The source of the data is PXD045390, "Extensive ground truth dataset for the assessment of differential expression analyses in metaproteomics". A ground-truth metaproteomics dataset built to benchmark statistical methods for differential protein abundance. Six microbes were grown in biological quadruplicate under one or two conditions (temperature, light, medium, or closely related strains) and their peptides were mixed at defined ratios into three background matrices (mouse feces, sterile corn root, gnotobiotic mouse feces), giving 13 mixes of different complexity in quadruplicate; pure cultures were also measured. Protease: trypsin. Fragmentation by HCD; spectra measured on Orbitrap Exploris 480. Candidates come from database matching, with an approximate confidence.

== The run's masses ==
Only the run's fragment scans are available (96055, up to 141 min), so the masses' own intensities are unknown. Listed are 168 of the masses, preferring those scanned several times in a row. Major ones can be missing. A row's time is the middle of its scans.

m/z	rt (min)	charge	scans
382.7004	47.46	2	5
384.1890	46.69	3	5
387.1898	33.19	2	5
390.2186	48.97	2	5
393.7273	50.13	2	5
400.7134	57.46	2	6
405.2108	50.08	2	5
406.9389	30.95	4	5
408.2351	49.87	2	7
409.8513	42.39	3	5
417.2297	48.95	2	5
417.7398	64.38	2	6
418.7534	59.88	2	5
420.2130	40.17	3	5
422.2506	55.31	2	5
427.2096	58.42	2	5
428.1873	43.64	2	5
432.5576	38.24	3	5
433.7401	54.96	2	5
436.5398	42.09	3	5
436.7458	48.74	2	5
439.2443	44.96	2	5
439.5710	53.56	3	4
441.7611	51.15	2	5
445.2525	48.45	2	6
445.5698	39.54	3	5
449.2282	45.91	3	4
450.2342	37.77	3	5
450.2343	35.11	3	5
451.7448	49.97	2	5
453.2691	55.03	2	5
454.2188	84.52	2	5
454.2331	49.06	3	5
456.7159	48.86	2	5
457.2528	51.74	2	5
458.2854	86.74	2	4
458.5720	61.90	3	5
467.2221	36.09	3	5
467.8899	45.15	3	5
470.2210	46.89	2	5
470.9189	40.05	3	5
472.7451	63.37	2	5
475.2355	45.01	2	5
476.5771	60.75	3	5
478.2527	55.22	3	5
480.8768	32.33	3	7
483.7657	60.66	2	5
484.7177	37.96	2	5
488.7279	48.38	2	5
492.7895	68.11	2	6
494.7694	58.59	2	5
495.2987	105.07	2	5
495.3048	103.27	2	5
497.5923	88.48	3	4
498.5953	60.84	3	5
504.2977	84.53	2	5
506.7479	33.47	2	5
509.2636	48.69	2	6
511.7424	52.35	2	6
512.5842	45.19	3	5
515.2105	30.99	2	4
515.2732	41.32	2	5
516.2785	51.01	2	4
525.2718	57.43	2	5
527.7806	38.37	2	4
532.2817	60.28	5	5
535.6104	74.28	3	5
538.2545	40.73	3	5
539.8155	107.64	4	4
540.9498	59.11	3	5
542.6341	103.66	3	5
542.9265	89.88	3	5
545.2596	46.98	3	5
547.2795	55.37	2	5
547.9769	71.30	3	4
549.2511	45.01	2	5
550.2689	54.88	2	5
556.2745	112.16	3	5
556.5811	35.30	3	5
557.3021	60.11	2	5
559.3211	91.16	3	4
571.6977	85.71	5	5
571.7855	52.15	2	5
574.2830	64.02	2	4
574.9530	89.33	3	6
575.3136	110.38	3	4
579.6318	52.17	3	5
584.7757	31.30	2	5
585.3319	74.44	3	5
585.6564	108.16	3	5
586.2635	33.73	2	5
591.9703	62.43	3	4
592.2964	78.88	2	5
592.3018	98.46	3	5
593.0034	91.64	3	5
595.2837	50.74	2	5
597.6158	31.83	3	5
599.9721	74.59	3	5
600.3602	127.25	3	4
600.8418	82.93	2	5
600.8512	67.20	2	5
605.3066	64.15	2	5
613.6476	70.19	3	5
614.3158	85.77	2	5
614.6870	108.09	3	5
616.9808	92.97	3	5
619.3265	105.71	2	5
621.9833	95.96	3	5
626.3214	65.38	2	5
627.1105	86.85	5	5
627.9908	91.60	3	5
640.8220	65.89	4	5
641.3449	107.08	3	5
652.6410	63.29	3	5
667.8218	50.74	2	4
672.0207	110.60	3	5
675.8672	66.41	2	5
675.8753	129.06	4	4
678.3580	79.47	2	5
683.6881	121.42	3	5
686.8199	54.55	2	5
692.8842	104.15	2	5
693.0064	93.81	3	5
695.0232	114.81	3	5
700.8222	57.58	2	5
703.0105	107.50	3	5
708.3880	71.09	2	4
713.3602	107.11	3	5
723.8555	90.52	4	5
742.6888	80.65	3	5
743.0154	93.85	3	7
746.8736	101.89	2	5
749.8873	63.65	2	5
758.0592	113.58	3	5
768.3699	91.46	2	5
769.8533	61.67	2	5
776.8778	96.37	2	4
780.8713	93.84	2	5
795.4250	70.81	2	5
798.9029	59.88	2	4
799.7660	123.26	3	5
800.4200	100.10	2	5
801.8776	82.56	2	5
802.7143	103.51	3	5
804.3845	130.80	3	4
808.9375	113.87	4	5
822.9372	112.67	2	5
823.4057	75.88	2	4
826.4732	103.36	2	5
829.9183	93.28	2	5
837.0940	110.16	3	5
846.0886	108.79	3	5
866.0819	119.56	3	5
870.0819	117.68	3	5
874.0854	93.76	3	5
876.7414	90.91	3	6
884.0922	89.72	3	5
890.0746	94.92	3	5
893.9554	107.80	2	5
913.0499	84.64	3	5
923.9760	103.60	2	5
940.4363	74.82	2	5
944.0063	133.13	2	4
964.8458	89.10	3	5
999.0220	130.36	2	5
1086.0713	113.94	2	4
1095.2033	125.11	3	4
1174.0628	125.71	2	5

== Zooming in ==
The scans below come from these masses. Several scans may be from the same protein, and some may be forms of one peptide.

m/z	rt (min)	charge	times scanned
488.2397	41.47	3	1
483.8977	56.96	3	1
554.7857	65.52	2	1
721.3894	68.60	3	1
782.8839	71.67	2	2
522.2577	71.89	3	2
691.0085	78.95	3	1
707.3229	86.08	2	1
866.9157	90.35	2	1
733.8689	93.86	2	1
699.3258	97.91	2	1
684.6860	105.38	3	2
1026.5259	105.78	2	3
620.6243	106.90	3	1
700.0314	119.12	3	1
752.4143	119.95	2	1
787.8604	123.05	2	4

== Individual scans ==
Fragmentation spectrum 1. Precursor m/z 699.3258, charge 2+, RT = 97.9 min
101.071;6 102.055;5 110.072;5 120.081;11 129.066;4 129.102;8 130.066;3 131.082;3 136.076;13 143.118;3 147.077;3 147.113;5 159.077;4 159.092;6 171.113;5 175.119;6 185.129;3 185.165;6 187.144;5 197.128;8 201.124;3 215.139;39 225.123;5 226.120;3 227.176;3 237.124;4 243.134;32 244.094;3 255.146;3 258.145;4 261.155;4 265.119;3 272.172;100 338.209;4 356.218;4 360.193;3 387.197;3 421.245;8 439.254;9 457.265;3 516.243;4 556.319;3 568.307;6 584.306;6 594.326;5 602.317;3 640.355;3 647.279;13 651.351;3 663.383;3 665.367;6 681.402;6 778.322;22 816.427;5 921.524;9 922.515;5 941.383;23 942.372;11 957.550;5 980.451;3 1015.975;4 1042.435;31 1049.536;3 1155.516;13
Suggested sequence: ELLTYMMEDPR
Match confidence: very high
Protein: Phosphate-specific transport system accessory protein PhoU (phoU, Q1MLW3, Rhizobium johnstonii)
Annotation: 272.172 y2, 215.139 a2, 243.134 b2, 1042.435 y8, 941.383 y7, 778.322 y6, 647.279 y5, 1155.516 y9, 136.076 imm(Y), 439.254 b4-H2O, 175.119 y1, 102.055 a1, 225.123 b2-H2O, 356.218 b3, 338.209 b3-H2O, 237.124 int(TY-CO), 516.243 y4, 457.265 b4, 227.176 int(LL), 387.197 y3, 265.119 int(TY), 602.317 b5-H2O, 255.146 y2-NH3

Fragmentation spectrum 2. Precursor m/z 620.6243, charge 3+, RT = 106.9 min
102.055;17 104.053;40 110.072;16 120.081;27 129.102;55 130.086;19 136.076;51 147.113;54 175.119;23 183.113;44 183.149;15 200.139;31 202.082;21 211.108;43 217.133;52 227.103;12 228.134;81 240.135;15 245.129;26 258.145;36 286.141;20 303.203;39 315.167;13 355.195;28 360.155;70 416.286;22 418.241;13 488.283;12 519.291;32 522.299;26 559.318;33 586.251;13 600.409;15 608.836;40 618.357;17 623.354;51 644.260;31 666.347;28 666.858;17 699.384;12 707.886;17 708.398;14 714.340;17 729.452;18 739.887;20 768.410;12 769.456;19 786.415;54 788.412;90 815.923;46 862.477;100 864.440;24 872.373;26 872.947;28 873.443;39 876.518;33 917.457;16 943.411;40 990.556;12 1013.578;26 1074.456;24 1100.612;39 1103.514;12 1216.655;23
Suggested sequence: ERDNEIDAMYTSLFR
Match confidence: very high
Protein: Phosphate-specific transport system accessory protein PhoU (phoU, Q1MLW3, Rhizobium johnstonii)
Annotation: 786.415 y6, 136.076 imm(Y), 623.354 y5, 943.411 b8, 104.053 imm(M), 644.260 b5, 120.081 imm(F), 522.299 y4, 872.373 b7, 1074.456 b9, 175.119 y1, 102.055 a1, 917.457 y7, 418.241 y3-NH3, 768.410 y6-H2O, 1103.514 y9
Probably mixed in: INSENSLSHFEALLGVK, 3+, precursor 619.99. Ions: 147.113 y1, 228.134 b2, 303.203 y3, 315.167 b3, 416.286 y4, 600.409 y6, 729.452 y7, 876.518 y8, 1013.578 y9, 1100.612 y10

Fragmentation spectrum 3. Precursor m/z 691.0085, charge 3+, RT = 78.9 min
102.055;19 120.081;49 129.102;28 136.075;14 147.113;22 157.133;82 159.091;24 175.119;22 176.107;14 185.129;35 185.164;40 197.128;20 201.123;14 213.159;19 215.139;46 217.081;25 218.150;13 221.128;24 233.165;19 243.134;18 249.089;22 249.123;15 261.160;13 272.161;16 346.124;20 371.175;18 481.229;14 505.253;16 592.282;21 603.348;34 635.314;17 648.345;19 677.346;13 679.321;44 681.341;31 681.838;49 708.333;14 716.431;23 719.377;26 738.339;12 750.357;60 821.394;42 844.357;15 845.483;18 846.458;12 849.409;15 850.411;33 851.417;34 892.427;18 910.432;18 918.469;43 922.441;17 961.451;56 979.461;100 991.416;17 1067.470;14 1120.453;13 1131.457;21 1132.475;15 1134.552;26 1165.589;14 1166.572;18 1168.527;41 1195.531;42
Suggested sequence: LHGTPEWASIGTAASSGC[Carbamidomethyl]IR
Match confidence: very high
Protein: L,D-TPase catalytic domain-containing protein (RL0055, Q1MNA9, Rhizobium johnstonii)
Annotation: 979.461 b9, 750.357 y7, 961.451 b9-H2O, 679.321 y6, 821.394 b7, 159.091 imm(W), 175.119 y1, 592.282 y5, 102.055 imm(E), 892.427 b8, 922.441 y9, 635.314 b6, 505.253 y4, 481.229 b9-H2O²⁺
Probably mixed in: AISEEMAAEMVAK, 2+, precursor 690.33. Ions: 147.113 y1, 185.129 b2, 218.150 y2, 272.161 b3, 719.377 y7, 850.411 y8, 1195.531 y11

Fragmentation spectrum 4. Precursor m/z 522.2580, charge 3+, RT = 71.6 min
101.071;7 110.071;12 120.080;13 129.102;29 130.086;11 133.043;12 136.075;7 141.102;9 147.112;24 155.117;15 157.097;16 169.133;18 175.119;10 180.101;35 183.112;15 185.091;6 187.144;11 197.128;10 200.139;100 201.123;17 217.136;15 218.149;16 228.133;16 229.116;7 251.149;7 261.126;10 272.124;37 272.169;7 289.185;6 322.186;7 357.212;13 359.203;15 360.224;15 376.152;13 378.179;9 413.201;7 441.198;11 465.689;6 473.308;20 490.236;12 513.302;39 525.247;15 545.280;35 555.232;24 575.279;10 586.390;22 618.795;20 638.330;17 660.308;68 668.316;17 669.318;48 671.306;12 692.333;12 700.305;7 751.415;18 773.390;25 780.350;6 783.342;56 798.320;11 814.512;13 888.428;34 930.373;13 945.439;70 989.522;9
Suggested sequence: NITSC[Carbamidomethyl]THLLFC[Carbamidomethyl]AK
Match confidence: very high
Protein: Phosphate-specific transport system accessory protein PhoU (phoU, Q1MLW3, Rhizobium johnstonii)
Annotation: 200.139 a2, 660.308 y11-H2O²⁺, 669.318 y11²⁺, 129.102 y1-H2O, 147.112 y1, 618.795 y10²⁺, 751.415 y6, 201.123 y2-NH3, 638.330 y5, 228.133 b2, 218.149 y2, 525.247 y4, 120.080 imm(F), 133.043 imm(C(cam)), 110.071 imm(H), 130.086 y1-NH3, 575.279 y9²⁺, 378.179 y3, 989.522 y8
Probably mixed in: VGDIDWSPR, 2+, precursor 522.76. Ions: 157.097 b2, 175.119 y1, 272.124 b3, 272.169 y2, 359.203 y3, 545.280 y4, 773.390 y6, 945.439 y8

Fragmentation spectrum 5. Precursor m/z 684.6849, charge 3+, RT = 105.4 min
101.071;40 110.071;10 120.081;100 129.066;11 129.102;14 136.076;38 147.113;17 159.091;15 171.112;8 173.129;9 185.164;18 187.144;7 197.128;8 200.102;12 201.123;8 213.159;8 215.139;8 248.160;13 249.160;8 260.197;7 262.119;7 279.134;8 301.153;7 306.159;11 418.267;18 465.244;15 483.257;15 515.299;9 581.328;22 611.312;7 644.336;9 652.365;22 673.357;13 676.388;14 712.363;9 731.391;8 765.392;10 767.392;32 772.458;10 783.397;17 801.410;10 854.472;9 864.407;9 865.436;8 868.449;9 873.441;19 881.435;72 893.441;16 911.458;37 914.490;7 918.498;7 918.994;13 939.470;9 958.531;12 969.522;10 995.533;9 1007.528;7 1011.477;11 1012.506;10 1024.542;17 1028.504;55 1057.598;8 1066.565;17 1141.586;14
Suggested sequence: GAGPTVQTAQIFNDAYGLTK
Match confidence: very high
Protein: L,D-TPase catalytic domain-containing protein (RL0055, Q1MNA9, Rhizobium johnstonii)
Annotation: 120.081 imm(F), 881.435 y8, 1028.504 y9, 101.071 a2, 136.076 imm(Y), 911.458 b10, 767.392 y7, 581.328 y5, 652.365 y6, 418.267 y4, 783.397 b9, 1024.542 b11, 147.113 y1, 893.441 b10-H2O, 465.244 b6-H2O, 483.257 b6, 1141.586 y10, 129.102 y1-H2O, 248.160 y2, 129.066 b2, 1011.477 y9-NH3, 765.392 b9-H2O, 864.407 y8-NH3, 712.363 b8, 197.128 int(LT-H2O), 171.112 int(GL), 215.139 int(LT), 201.123 y4-NH3²⁺, 262.119 int(FN), 187.144 int(LT-CO), 301.153 int(QTA), 611.312 b7
Probably mixed in: AQIHILDGFAIGTAESGVPR, 3+, precursor 684.70. Ions: 200.102 b2, 644.336 y6, 873.441 y9, 995.533 b9, 1066.565 b10

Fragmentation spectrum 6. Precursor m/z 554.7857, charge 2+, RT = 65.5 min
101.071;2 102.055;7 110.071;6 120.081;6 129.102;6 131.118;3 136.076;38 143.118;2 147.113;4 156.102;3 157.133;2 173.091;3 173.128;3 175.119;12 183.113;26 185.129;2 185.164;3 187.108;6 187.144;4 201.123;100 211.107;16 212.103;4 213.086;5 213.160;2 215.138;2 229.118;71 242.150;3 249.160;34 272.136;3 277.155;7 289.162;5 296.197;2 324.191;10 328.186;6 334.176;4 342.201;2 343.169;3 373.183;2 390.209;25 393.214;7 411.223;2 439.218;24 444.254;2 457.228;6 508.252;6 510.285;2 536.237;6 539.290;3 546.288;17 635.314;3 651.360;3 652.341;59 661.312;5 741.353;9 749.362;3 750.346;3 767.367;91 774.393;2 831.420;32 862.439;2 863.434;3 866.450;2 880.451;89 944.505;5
Suggested sequence: EVLDVYTNR
Match confidence: very high
Protein: Phosphate-specific transport system accessory protein PhoU (phoU, Q1MLW3, Rhizobium johnstonii)
Annotation: 201.123 a2, 767.367 y6, 880.451 y7, 229.118 b2, 652.341 y5, 136.076 imm(Y), 390.209 y3, 439.218 b4-H2O, 211.107 b2-H2O, 175.119 y1, 324.191 b3-H2O, 102.055 a1, 457.228 b4, 328.186 int(VLD), 289.162 y2, 749.362 y6-H2O, 635.314 y5-NH3, 272.136 y2-NH3, 185.164 int(VL-CO), 750.346 y6-NH3, 342.201 b3, 862.439 y7-H2O, 373.183 y3-NH3, 213.160 int(VL)
Probably mixed in: YLGLDPNSTK, 2+, precursor 554.29. Ions: 147.113 y1, 277.155 b2, 334.176 b3, 546.288 y5, 661.312 y6, 774.393 y7, 831.420 y8, 944.505 y9

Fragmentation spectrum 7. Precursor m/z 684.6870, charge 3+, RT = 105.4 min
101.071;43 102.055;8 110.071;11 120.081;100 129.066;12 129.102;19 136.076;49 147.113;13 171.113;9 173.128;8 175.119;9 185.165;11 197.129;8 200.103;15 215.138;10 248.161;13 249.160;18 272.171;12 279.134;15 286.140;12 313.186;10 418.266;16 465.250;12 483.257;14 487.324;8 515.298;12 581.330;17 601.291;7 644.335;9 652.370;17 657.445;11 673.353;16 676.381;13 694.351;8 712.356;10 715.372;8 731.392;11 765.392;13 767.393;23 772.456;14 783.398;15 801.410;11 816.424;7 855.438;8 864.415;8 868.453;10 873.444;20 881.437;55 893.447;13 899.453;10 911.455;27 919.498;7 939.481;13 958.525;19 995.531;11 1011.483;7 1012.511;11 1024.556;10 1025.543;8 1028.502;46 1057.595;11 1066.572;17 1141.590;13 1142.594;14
Same precursor as scan 5 and at about the same time. Shared peaks include scan 5's y2, y4, y5, y6, y7, y8, y9 and y10.
Suggested sequence: GAGPTVQTAQIFNDAYGLTK
Match confidence: very high
Protein: L,D-TPase catalytic domain-containing protein (RL0055, Q1MNA9, Rhizobium johnstonii)
Annotation: 120.081 imm(F), 881.437 y8, 136.076 imm(Y), 1028.502 y9, 101.071 a2, 911.455 b10, 767.393 y7, 129.102 y1-H2O, 581.330 y5, 652.370 y6, 418.266 y4, 783.398 b9, 483.257 b6, 1142.594 y10 iso1, 893.447 b10-H2O, 147.113 y1, 765.392 b9-H2O, 248.161 y2, 1141.590 y10, 129.066 b2, 465.250 b6-H2O, 712.356 b8, 215.138 int(LT), 171.113 int(GL), 694.351 b8-H2O, 197.129 int(LT-H2O), 864.415 y8-NH3, 1011.483 y9-NH3
Probably mixed in: AQIHILDGFAIGTAESGVPR, 3+, precursor 684.70. Ions: 175.119 y1, 200.103 b2, 272.171 y2, 313.186 b3, 644.335 y6, 715.372 y7, 816.424 y8, 873.444 y9, 995.531 b9, 1066.572 b10

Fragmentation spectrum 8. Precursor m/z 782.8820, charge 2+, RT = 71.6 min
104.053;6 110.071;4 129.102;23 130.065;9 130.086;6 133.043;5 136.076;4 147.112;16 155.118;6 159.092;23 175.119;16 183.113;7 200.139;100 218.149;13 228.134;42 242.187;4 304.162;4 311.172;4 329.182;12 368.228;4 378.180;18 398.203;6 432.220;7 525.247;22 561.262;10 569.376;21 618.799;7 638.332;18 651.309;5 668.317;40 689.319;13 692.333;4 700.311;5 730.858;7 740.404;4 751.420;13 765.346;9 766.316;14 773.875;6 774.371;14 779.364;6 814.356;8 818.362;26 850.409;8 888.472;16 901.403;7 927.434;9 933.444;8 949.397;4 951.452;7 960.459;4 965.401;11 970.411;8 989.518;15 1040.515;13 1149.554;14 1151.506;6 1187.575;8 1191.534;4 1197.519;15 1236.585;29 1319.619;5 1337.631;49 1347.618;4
Same neutral mass as scan 4, in a different charge state and at about the same time. The peaks in common include scan 4's y1, y2, y3, y4, y5, y6, y8 and y10²⁺.
Suggested sequence: NITSC[Carbamidomethyl]THLLFC[Carbamidomethyl]AK
Match confidence: very high
Protein: Phosphate-specific transport system accessory protein PhoU (phoU, Q1MLW3, Rhizobium johnstonii)
Annotation: 200.139 a2, 1337.631 y11, 228.134 b2, 1236.585 y10, 129.102 y1-H2O, 525.247 y4, 638.332 y5, 378.180 y3, 888.472 y7, 147.112 y1, 989.518 y8, 774.371 precursor-NH3²⁺, 1149.554 y9, 218.149 y2, 1040.515 b9, 751.420 y6, 329.182 b3, 927.434 b8, 814.356 b7, 1187.575 b10, 618.799 y10²⁺, 773.875 precursor-H2O²⁺, 130.086 y1-NH3, 398.203 b4-H2O, 133.043 imm(C(cam)), 1319.619 y11-H2O, 110.071 imm(H), 1347.618 b11, 311.172 b3-H2O
Probably mixed in: IGEVHDGAATMDWM[Oxidation]EQEQER, 3+, precursor 783.33. Ions: 175.119 y1, 304.162 y2, 432.220 y3, 561.262 y4, 651.309 b6, 689.319 y5, 779.364 b8, 818.362 y6, 850.409 b9, 951.452 b10, 965.401 y7, 1197.519 b12

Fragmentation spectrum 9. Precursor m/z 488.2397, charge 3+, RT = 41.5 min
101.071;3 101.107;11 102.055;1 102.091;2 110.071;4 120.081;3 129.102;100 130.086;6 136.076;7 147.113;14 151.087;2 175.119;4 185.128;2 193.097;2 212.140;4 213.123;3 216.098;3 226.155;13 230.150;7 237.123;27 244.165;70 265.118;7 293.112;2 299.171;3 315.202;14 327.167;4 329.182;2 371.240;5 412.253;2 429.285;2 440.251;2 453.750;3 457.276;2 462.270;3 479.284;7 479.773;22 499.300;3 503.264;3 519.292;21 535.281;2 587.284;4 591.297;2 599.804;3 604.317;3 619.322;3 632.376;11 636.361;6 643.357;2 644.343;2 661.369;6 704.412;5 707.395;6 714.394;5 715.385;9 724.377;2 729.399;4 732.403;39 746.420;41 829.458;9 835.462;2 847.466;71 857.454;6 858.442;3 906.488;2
Suggested sequence: TYEYAQAHQPVR
Match confidence: high
Protein: Glycoside hydrolase family 127 protein (RL4374, Q1MB24, Rhizobium johnstonii)
Annotation: 237.123 a2, 136.076 imm(Y), 265.118 b2, 707.395 y6, 636.361 y5, 371.240 y3, 175.119 y1, 110.071 imm(H), 499.300 y4, 101.071 imm(Q), 599.804 y10²⁺, 453.750 y8²⁺, 906.488 y8, 591.297 y10-NH3²⁺, 835.462 y7, 535.281 y9²⁺, 102.055 imm(E)
Probably mixed in: KTNIGFAPK, 2+, precursor 488.29. Ions: 147.113 y1, 230.150 b2, 244.165 y2, 315.202 y3, 457.276 b4, 462.270 y4, 519.292 y5, 632.376 y6, 661.369 b6, 732.403 b7, 746.420 y7, 829.458 b8, 847.466 y8

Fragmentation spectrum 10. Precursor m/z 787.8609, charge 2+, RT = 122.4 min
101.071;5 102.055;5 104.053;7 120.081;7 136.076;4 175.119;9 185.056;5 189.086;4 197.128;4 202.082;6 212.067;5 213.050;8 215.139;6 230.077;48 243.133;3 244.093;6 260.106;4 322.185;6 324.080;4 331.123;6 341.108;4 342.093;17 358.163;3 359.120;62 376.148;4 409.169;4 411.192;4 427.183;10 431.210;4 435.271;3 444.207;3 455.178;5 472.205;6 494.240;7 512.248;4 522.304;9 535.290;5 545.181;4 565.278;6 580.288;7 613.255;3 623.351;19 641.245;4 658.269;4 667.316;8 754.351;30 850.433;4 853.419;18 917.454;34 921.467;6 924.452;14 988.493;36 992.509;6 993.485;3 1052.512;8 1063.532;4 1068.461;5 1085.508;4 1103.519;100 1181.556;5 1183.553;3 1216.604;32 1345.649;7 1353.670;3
Against scan 2, this peptide measures about 285.14 Da lighter. Recurring here: that scan's y1, y4, y5, y7 and y9. Shifted by that mass: scan 2's b5 to 359.120 (b3 here), b8 to 658.269 (b6 here).
Suggested sequence: DNEIDAMYTSLFR
Match confidence: very high
Protein: Phosphate-specific transport system accessory protein PhoU (phoU, Q1MLW3, Rhizobium johnstonii)
Annotation: 1103.519 y9, 359.120 b3, 230.077 b2, 988.493 y8, 917.454 y7, 1216.604 y10, 623.351 y5, 342.093 b3-NH3, 175.119 y1, 522.304 y4, 213.050 b2-NH3, 104.053 imm(M), 1345.649 y11, 120.081 imm(F), 244.093 int(NE), 331.123 a3, 322.185 y2, 202.082 a2, 472.205 b4, 215.139 int(EI-CO), 212.067 b2-H2O, 455.178 b4-NH3, 102.055 imm(E), 136.076 imm(Y), 641.245 b6-NH3, 341.108 b3-H2O, 658.269 b6, 1085.508 y9-H2O, 444.207 a4, 243.133 int(EI), 435.271 y3, 358.163 int(EID)
Probably mixed in: STSNPYDFVGLMQAVSSGNYAR, 3+, precursor 788.70. Ions: 189.086 b2, 580.288 y5, 667.316 y6, 754.351 y7, 853.419 y8, 924.452 y9, 1052.512 y10, 1068.461 b10, 1183.553 y11

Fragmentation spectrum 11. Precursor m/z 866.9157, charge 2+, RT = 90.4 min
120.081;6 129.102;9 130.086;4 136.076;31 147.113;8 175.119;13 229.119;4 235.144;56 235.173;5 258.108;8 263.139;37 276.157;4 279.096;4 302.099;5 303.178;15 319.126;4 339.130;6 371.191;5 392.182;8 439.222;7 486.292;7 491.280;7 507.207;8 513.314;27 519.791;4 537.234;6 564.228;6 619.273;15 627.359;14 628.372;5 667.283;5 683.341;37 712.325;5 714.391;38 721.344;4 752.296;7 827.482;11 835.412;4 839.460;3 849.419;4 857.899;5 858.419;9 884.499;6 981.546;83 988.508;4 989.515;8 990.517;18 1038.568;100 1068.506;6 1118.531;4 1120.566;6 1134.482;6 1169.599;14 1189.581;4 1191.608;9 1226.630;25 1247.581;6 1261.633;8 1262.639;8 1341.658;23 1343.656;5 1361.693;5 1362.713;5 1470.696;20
Suggested sequence: YVEDGMGPGLSNPLGAR
Match confidence: very high
Protein: L,D-TPase catalytic domain-containing protein (RL0055, Q1MNA9, Rhizobium johnstonii)
Annotation: 1038.568 y11, 981.546 y10, 235.144 a2, 714.391 y7, 263.139 b2, 136.076 imm(Y), 513.314 y5, 1226.630 y13, 1341.658 y14, 1470.696 y15, 303.178 y3, 627.359 y6, 1169.599 y12, 175.119 y1, 827.482 y8, 858.419 precursor-NH3²⁺, 392.182 b3, 507.207 b4, 752.296 b7, 491.280 y10²⁺, 884.499 y9, 564.228 b5, 302.099 int(EDG), 229.119 int(VE), 519.791 y11²⁺

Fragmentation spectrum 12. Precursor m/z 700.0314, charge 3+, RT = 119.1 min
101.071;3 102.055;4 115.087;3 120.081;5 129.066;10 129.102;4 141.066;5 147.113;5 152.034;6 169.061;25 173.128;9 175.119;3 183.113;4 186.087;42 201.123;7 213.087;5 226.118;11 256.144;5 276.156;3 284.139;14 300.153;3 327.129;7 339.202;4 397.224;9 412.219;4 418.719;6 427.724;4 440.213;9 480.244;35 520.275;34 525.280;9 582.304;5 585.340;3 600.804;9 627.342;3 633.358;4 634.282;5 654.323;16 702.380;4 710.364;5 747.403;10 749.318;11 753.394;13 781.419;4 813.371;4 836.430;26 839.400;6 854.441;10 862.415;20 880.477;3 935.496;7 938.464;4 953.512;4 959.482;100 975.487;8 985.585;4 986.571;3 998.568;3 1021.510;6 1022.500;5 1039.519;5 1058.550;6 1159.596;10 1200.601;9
Suggested sequence: TVAQNIATVPQLLDWDSAR
Match confidence: high
Protein: ATP-binding component of ABC transporter (qatV2, Q1MM00, Rhizobium johnstonii)
Annotation: 862.415 y7, 749.318 y6, 173.128 a2, 600.804 y10²⁺, 1200.601 y10, 975.487 y8, 201.123 b2, 781.419 b8-H2O, 183.113 b2-H2O, 175.119 y1, 101.071 imm(Q), 880.477 b9-H2O, 627.342 b6
Probably mixed in: GQPWLQEVTVPDNLPFEK, 3+, precursor 699.69. Ions: 147.113 y1, 186.087 b2, 276.156 y2, 520.275 y4, 582.304 b5, 633.358 y5, 710.364 b6, 747.403 y6, 839.400 b7, 938.464 b8, 959.482 y8, 1039.519 b9, 1058.550 y9, 1159.596 y10

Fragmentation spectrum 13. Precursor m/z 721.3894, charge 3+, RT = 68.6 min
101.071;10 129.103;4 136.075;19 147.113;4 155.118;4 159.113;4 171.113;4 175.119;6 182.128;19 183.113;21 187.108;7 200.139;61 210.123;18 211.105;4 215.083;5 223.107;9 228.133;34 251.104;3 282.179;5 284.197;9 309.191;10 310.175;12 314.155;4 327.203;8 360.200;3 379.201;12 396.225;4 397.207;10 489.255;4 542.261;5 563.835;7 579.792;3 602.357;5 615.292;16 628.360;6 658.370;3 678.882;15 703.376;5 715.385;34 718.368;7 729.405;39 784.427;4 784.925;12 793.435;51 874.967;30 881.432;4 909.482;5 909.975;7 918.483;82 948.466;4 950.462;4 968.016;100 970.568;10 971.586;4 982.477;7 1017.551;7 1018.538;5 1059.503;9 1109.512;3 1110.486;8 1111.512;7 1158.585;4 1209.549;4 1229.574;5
Suggested sequence: QVVSYQTTERPGTIIVNTR
Match confidence: very high
Protein: L,D-TPase catalytic domain-containing protein (RL0055, Q1MNA9, Rhizobium johnstonii)
Annotation: 968.016 y17²⁺, 918.483 y16²⁺, 200.139 a2, 793.435 y14²⁺, 729.405 y13²⁺, 715.385 precursor-H2O³⁺, 228.133 b2, 874.967 y15²⁺, 136.075 imm(Y), 210.123 b2-H2O, 678.882 y12²⁺, 784.925 y14-NH3²⁺, 310.175 b3-NH3, 397.207 b4-NH3, 970.568 y9, 309.191 b3-H2O, 101.071 a1, 223.107 int(SY-CO), 327.203 b3, 187.108 int(VS), 563.835 y10²⁺, 1017.551 y18²⁺, 909.975 y16-NH3²⁺, 175.119 y1, 628.360 y11²⁺, 909.482 y16-H2O²⁺, 602.357 y5, 211.105 b2-NH3, 784.427 y14-H2O²⁺, 396.225 b4-H2O, 159.113 int(VS-CO), 251.104 int(SY)

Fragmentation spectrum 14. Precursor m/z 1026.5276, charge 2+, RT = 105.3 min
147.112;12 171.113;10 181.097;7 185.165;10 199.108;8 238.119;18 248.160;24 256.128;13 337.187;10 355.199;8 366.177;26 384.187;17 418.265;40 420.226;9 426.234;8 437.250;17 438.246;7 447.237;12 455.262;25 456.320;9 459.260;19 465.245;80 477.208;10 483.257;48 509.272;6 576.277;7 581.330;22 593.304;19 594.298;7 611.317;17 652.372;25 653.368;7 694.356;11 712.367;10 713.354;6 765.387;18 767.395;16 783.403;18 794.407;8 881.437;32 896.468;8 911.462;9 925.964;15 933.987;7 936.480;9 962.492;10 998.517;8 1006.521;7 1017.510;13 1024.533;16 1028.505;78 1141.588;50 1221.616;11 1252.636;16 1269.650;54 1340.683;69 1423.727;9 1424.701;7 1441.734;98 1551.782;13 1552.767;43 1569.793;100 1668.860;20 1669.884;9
The same neutral mass as scan 7, at another charge and at about the same time. Shared peaks include scan 7's y2, y4, y5, y6, y7, y8, y9 and y10.
Suggested sequence: GAGPTVQTAQIFNDAYGLTK
Match confidence: very high
Protein: L,D-TPase catalytic domain-containing protein (RL0055, Q1MNA9, Rhizobium johnstonii)
Annotation: 1569.793 y14, 1441.734 y13, 465.245 b6-H2O, 1028.505 y9, 1340.683 y12, 1269.650 y11, 1141.588 y10, 483.257 b6, 1552.767 y14-NH3, 418.265 y4, 881.437 y8, 366.177 b5-H2O, 652.372 y6, 455.262 a6, 248.160 y2, 581.330 y5, 1668.860 y15, 593.304 b7-H2O, 238.119 int(GPT-H2O), 765.387 b9-H2O, 783.403 b9, 611.317 b7, 384.187 b5, 767.395 y7, 1252.636 y11-NH3, 1024.533 b11, 256.128 int(GPT), 1551.782 y14-H2O, 1017.510 precursor-H2O²⁺, 147.112 y1, 694.356 b8-H2O, 712.367 b8, 962.492 y18²⁺, 171.113 int(GL), 911.462 b10, 1423.727 y13-H2O, 199.108 int(PT), 426.234 int(PTVQ), 355.199 int(GPTV), 181.097 int(PT-H2O), 1424.701 y13-NH3, 1006.521 b11-H2O, 933.987 y17²⁺, 594.298 b7-NH3

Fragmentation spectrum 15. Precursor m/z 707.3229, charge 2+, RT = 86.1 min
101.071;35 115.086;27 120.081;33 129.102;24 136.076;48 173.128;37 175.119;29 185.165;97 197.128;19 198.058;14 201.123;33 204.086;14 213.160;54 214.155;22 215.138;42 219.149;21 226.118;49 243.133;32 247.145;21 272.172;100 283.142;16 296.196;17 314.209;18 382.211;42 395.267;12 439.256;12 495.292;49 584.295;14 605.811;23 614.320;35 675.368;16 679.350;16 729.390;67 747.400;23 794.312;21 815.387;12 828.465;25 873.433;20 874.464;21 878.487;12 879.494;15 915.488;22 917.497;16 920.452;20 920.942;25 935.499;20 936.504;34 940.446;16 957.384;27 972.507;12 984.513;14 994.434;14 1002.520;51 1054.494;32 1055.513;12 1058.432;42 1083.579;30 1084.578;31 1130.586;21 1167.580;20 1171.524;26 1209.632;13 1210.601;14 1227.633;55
Compared with scan 1, the neutral mass is about 15.99 Da heavier. The peaks in common include scan 1's b2, y1 and y2. Moved by the same mass: that scan's y6 to 794.312, y7 to 957.384, y8 to 1058.432, y9 to 1171.524.
Suggested sequence: ELLTYM[Oxidation]MEDPR
Match confidence: very high
Protein: Phosphate-specific transport system accessory protein PhoU (phoU, Q1MLW3, Rhizobium johnstonii)
Annotation: 272.172 y2, 136.076 imm(Y), 215.138 a2, 1058.432 y8, 243.133 b2, 175.119 y1, 957.384 y7, 1171.524 y9, 794.312 y6, 994.434 y8-CH4SO, 439.256 b4-H2O

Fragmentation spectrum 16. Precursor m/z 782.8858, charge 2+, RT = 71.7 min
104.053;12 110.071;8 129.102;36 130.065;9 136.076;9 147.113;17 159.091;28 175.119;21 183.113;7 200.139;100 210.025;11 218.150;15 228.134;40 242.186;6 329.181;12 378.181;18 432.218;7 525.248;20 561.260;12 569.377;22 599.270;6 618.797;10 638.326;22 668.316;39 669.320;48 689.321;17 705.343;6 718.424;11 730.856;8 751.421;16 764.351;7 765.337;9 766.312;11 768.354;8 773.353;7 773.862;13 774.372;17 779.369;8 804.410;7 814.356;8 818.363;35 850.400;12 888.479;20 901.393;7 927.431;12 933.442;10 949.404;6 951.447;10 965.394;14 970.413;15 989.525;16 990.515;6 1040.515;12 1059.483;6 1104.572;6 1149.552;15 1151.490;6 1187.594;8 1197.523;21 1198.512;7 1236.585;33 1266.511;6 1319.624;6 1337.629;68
The same neutral mass as scan 4, in a different charge state and at about the same time. The peaks in common include scan 4's y2, y3, y4, y5, y6, y8, y10²⁺ and y11²⁺.
Suggested sequence: NITSC[Carbamidomethyl]THLLFC[Carbamidomethyl]AK
Match confidence: very high
Protein: Phosphate-specific transport system accessory protein PhoU (phoU, Q1MLW3, Rhizobium johnstonii)
Annotation: 200.139 a2, 1337.629 y11, 669.320 y11²⁺, 228.134 b2, 129.102 y1-H2O, 1236.585 y10, 638.326 y5, 525.248 y4, 888.479 y7, 378.181 y3, 147.113 y1, 774.372 precursor-NH3²⁺, 751.421 y6, 989.525 y8, 1149.552 y9, 218.150 y2, 927.431 b8, 1040.515 b9, 329.181 b3, 618.797 y10²⁺, 814.356 b7, 1187.594 b10, 110.071 imm(H), 1319.624 y11-H2O
Probably mixed in: IGEVHDGAATMDWM[Oxidation]EQEQER, 3+, precursor 783.33. Ions: 175.119 y1, 432.218 y3, 561.260 y4, 689.321 y5, 779.369 b8, 818.363 y6, 850.400 b9, 951.447 b10, 965.394 y7, 1197.523 b12, 1266.511 y9

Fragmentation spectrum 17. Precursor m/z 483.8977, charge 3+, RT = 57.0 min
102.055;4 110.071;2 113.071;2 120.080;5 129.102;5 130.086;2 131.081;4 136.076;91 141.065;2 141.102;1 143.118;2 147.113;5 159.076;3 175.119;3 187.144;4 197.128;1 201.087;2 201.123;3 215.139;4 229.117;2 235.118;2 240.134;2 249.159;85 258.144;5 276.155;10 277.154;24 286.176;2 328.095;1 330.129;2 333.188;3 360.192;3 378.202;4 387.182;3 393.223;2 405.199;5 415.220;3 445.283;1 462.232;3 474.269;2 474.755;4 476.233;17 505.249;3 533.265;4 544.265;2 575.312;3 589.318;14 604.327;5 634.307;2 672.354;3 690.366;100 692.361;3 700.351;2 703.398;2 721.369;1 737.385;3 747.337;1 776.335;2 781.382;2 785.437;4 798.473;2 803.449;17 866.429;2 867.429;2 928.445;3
Suggested sequence: GTEPHFFTAEASR
Match confidence: high
Protein: Glycoside hydrolase family 127 protein (RL4374, Q1MB24, Rhizobium johnstonii)
Annotation: 120.080 imm(F), 102.055 imm(E), 533.265 y5, 131.081 a2, 462.232 y4, 928.445 y8, 159.076 b2, 175.119 y1, 333.188 y3, 110.071 imm(H), 781.382 y7, 141.065 b2-H2O, 634.307 y6
Probably mixed in: YLTLAEEK, 2+, precursor 483.76. Ions: 147.113 y1, 276.155 y2, 277.154 b2, 378.202 b3, 405.199 y3, 476.233 y4, 589.318 y5, 690.366 y6, 803.449 y7

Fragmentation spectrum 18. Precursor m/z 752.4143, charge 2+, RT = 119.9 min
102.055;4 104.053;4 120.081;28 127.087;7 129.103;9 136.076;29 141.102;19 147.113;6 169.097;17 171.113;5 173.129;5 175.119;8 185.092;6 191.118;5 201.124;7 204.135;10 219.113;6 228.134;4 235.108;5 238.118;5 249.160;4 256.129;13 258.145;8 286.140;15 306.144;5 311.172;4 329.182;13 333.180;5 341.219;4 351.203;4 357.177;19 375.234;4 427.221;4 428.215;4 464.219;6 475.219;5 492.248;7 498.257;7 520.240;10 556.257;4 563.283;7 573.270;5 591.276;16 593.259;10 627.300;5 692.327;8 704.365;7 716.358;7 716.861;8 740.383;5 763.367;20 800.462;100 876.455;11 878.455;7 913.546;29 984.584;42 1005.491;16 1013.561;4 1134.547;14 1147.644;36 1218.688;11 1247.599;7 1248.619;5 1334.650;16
Suggested sequence: N[Deamidated]GLAYALPQSLSLR
Match confidence: very high
Protein: ATP-binding component of ABC transporter (qatV2, Q1MM00, Rhizobium johnstonii)
Annotation: 800.462 y7, 984.584 y9, 1147.644 y10, 136.076 imm(Y), 913.546 y8, 357.177 b4, 591.276 b6, 286.140 b3, 329.182 a4, 1218.688 y11, 520.240 b5, 175.119 y1, 258.145 a3, 492.248 a5, 563.283 a6, 704.365 b7, 201.124 int(SL), 171.113 int(GL), 573.270 b6-H2O, 173.129 int(SL-CO), 306.144 int(AYA), 235.108 int(AY), 375.234 y3

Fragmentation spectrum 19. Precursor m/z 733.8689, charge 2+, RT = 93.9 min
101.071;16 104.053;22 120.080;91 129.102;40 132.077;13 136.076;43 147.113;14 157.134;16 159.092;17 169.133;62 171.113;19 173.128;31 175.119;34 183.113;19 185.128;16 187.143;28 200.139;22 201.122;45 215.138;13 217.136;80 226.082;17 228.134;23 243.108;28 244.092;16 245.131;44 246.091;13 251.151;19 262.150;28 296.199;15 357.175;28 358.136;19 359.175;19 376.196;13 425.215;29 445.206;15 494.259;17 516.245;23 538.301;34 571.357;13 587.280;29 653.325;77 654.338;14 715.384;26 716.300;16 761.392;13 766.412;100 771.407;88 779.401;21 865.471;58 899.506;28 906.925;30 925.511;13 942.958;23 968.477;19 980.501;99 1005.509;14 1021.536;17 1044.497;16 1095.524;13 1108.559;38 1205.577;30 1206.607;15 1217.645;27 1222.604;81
Suggested sequence: LMNQDVIDLYSR
Match confidence: very high
Protein: L,D-TPase catalytic domain-containing protein (RL0055, Q1MNA9, Rhizobium johnstonii)
Annotation: 766.412 y6, 980.501 y8, 1222.604 y10, 217.136 a2, 653.325 y5, 865.471 y7, 245.131 b2, 136.076 imm(Y), 1108.559 y9, 175.119 y1, 538.301 y4, 1205.577 b10, 425.215 y3, 262.150 y2, 243.108 int(NQ), 104.053 imm(M), 358.136 int(NQD), 359.175 b3, 244.092 int(QD), 101.071 imm(Q), 246.091 int(MN)

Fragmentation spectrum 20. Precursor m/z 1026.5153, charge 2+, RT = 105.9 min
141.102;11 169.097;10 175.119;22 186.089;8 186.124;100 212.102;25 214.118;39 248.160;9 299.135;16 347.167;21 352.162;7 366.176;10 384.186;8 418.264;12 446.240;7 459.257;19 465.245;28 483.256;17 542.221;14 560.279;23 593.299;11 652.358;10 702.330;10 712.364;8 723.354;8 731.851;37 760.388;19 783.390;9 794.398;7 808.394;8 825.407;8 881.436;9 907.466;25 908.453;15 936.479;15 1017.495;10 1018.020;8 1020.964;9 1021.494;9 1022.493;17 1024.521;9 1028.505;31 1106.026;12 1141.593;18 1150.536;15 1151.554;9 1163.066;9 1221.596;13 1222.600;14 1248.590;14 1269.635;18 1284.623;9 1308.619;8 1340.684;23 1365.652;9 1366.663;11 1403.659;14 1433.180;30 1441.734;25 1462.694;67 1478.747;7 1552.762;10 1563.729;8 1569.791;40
The same neutral mass as scan 5, in a different charge state and at about the same time. Recurring here: that scan's b8, b9, y2, y4, y6, y8, y9 and y10.
Suggested sequence: GAGPTVQTAQIFNDAYGLTK
Match confidence: high
Protein: L,D-TPase catalytic domain-containing protein (RL0055, Q1MNA9, Rhizobium johnstonii)
Annotation: 1569.791 y14, 1028.505 y9, 465.245 b6-H2O, 1441.734 y13, 1340.684 y12, 1141.593 y10, 1269.635 y11, 483.256 b6, 418.264 y4, 593.299 b7-H2O, 1552.762 y14-NH3, 652.358 y6, 366.176 b5-H2O, 881.436 y8, 248.160 y2, 783.390 b9, 1018.020 precursor-NH3²⁺, 186.089 b3, 384.186 b5, 712.364 b8

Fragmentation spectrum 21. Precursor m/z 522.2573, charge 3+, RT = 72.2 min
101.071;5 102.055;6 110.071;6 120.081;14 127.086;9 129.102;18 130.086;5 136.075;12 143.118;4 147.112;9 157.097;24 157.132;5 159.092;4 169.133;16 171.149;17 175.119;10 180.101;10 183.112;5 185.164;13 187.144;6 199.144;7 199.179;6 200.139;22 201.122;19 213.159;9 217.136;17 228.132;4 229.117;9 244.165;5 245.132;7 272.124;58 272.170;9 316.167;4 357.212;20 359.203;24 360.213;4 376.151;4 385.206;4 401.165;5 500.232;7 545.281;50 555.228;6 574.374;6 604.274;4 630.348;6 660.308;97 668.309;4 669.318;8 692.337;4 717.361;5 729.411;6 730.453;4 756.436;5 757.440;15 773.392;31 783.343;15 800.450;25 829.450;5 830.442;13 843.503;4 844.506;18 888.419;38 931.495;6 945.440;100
Suggested sequence: NITSC[Carbamidomethyl]THLLFC[Carbamidomethyl]AK
Match confidence: low
Protein: Phosphate-specific transport system accessory protein PhoU (phoU, Q1MLW3, Rhizobium johnstonii), if the peptide is right
Annotation: 660.308 y11-H2O²⁺, 200.139 a2, 201.122 y2-NH3, 129.102 y1-H2O, 120.081 imm(F), 147.112 y1, 669.318 y11²⁺, 110.071 imm(H), 717.361 y12-NH3²⁺, 130.086 y1-NH3, 228.132 b2
Probably mixed in: VGDIDWSPR, 2+, precursor 522.76. Ions: 157.097 b2, 175.119 y1, 272.124 b3, 272.170 y2, 359.203 y3, 385.206 b4, 500.232 b5, 545.281 y4, 773.392 y6, 888.419 y7, 945.440 y8

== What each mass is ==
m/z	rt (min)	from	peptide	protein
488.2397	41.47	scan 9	TYEYAQAHQPVR	Glycoside hydrolase family 127 protein (Q1MB24)
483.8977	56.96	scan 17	GTEPHFFTAEASR	Glycoside hydrolase family 127 protein (Q1MB24)
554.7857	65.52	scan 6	EVLDVYTNR	phoU
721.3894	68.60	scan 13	QVVSYQTTERPGTIIVNTR	L,D-TPase catalytic domain-containing protein (Q1MNA9)
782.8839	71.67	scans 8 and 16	NITSC[Carbamidomethyl]THLLFC[Carbamidomethyl]AK	phoU
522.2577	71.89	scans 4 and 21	NITSC[Carbamidomethyl]THLLFC[Carbamidomethyl]AK	phoU
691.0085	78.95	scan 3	LHGTPEWASIGTAASSGC[Carbamidomethyl]IR	L,D-TPase catalytic domain-containing protein (Q1MNA9)
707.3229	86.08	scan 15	ELLTYM[Oxidation]MEDPR	phoU
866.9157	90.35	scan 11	YVEDGMGPGLSNPLGAR	L,D-TPase catalytic domain-containing protein (Q1MNA9)
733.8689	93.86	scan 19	LMNQDVIDLYSR	L,D-TPase catalytic domain-containing protein (Q1MNA9)
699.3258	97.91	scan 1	ELLTYMMEDPR	phoU
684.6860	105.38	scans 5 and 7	GAGPTVQTAQIFNDAYGLTK	L,D-TPase catalytic domain-containing protein (Q1MNA9)
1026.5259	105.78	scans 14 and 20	GAGPTVQTAQIFNDAYGLTK	L,D-TPase catalytic domain-containing protein (Q1MNA9)
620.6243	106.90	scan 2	ERDNEIDAMYTSLFR	phoU
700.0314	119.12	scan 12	TVAQNIATVPQLLDWDSAR	qatV2
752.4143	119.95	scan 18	N[Deamidated]GLAYALPQSLSLR	qatV2
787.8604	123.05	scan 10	DNEIDAMYTSLFR	phoU

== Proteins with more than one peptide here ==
- Scans 1, 2, 4, 6, 8, 10, 15 and 16: 5 peptides of Phosphate-specific transport system accessory protein PhoU (phoU, Q1MLW3, Rhizobium johnstonii). These scans cover residues 138-146 and 156-194 of its 237 residues. Scan 21 may belong here too.
- Scans 3, 5, 7, 11, 13, 14, 19 and 20: 5 peptides of L,D-TPase catalytic domain-containing protein (RL0055, Q1MNA9, Rhizobium johnstonii). These scans cover residues 34-53, 74-92, 150-166 and 182-213 of its 227 residues.
- Scans 9 and 17: 2 peptides of Glycoside hydrolase family 127 protein (RL4374, Q1MB24, Rhizobium johnstonii). These scans cover residues 223-235 and 247-258 of its 640 residues.
- Scans 12 and 18: 2 peptides of ATP-binding component of ABC transporter (qatV2, Q1MM00, Rhizobium johnstonii). These scans cover residues 93-111 and 262-275 of its 314 residues.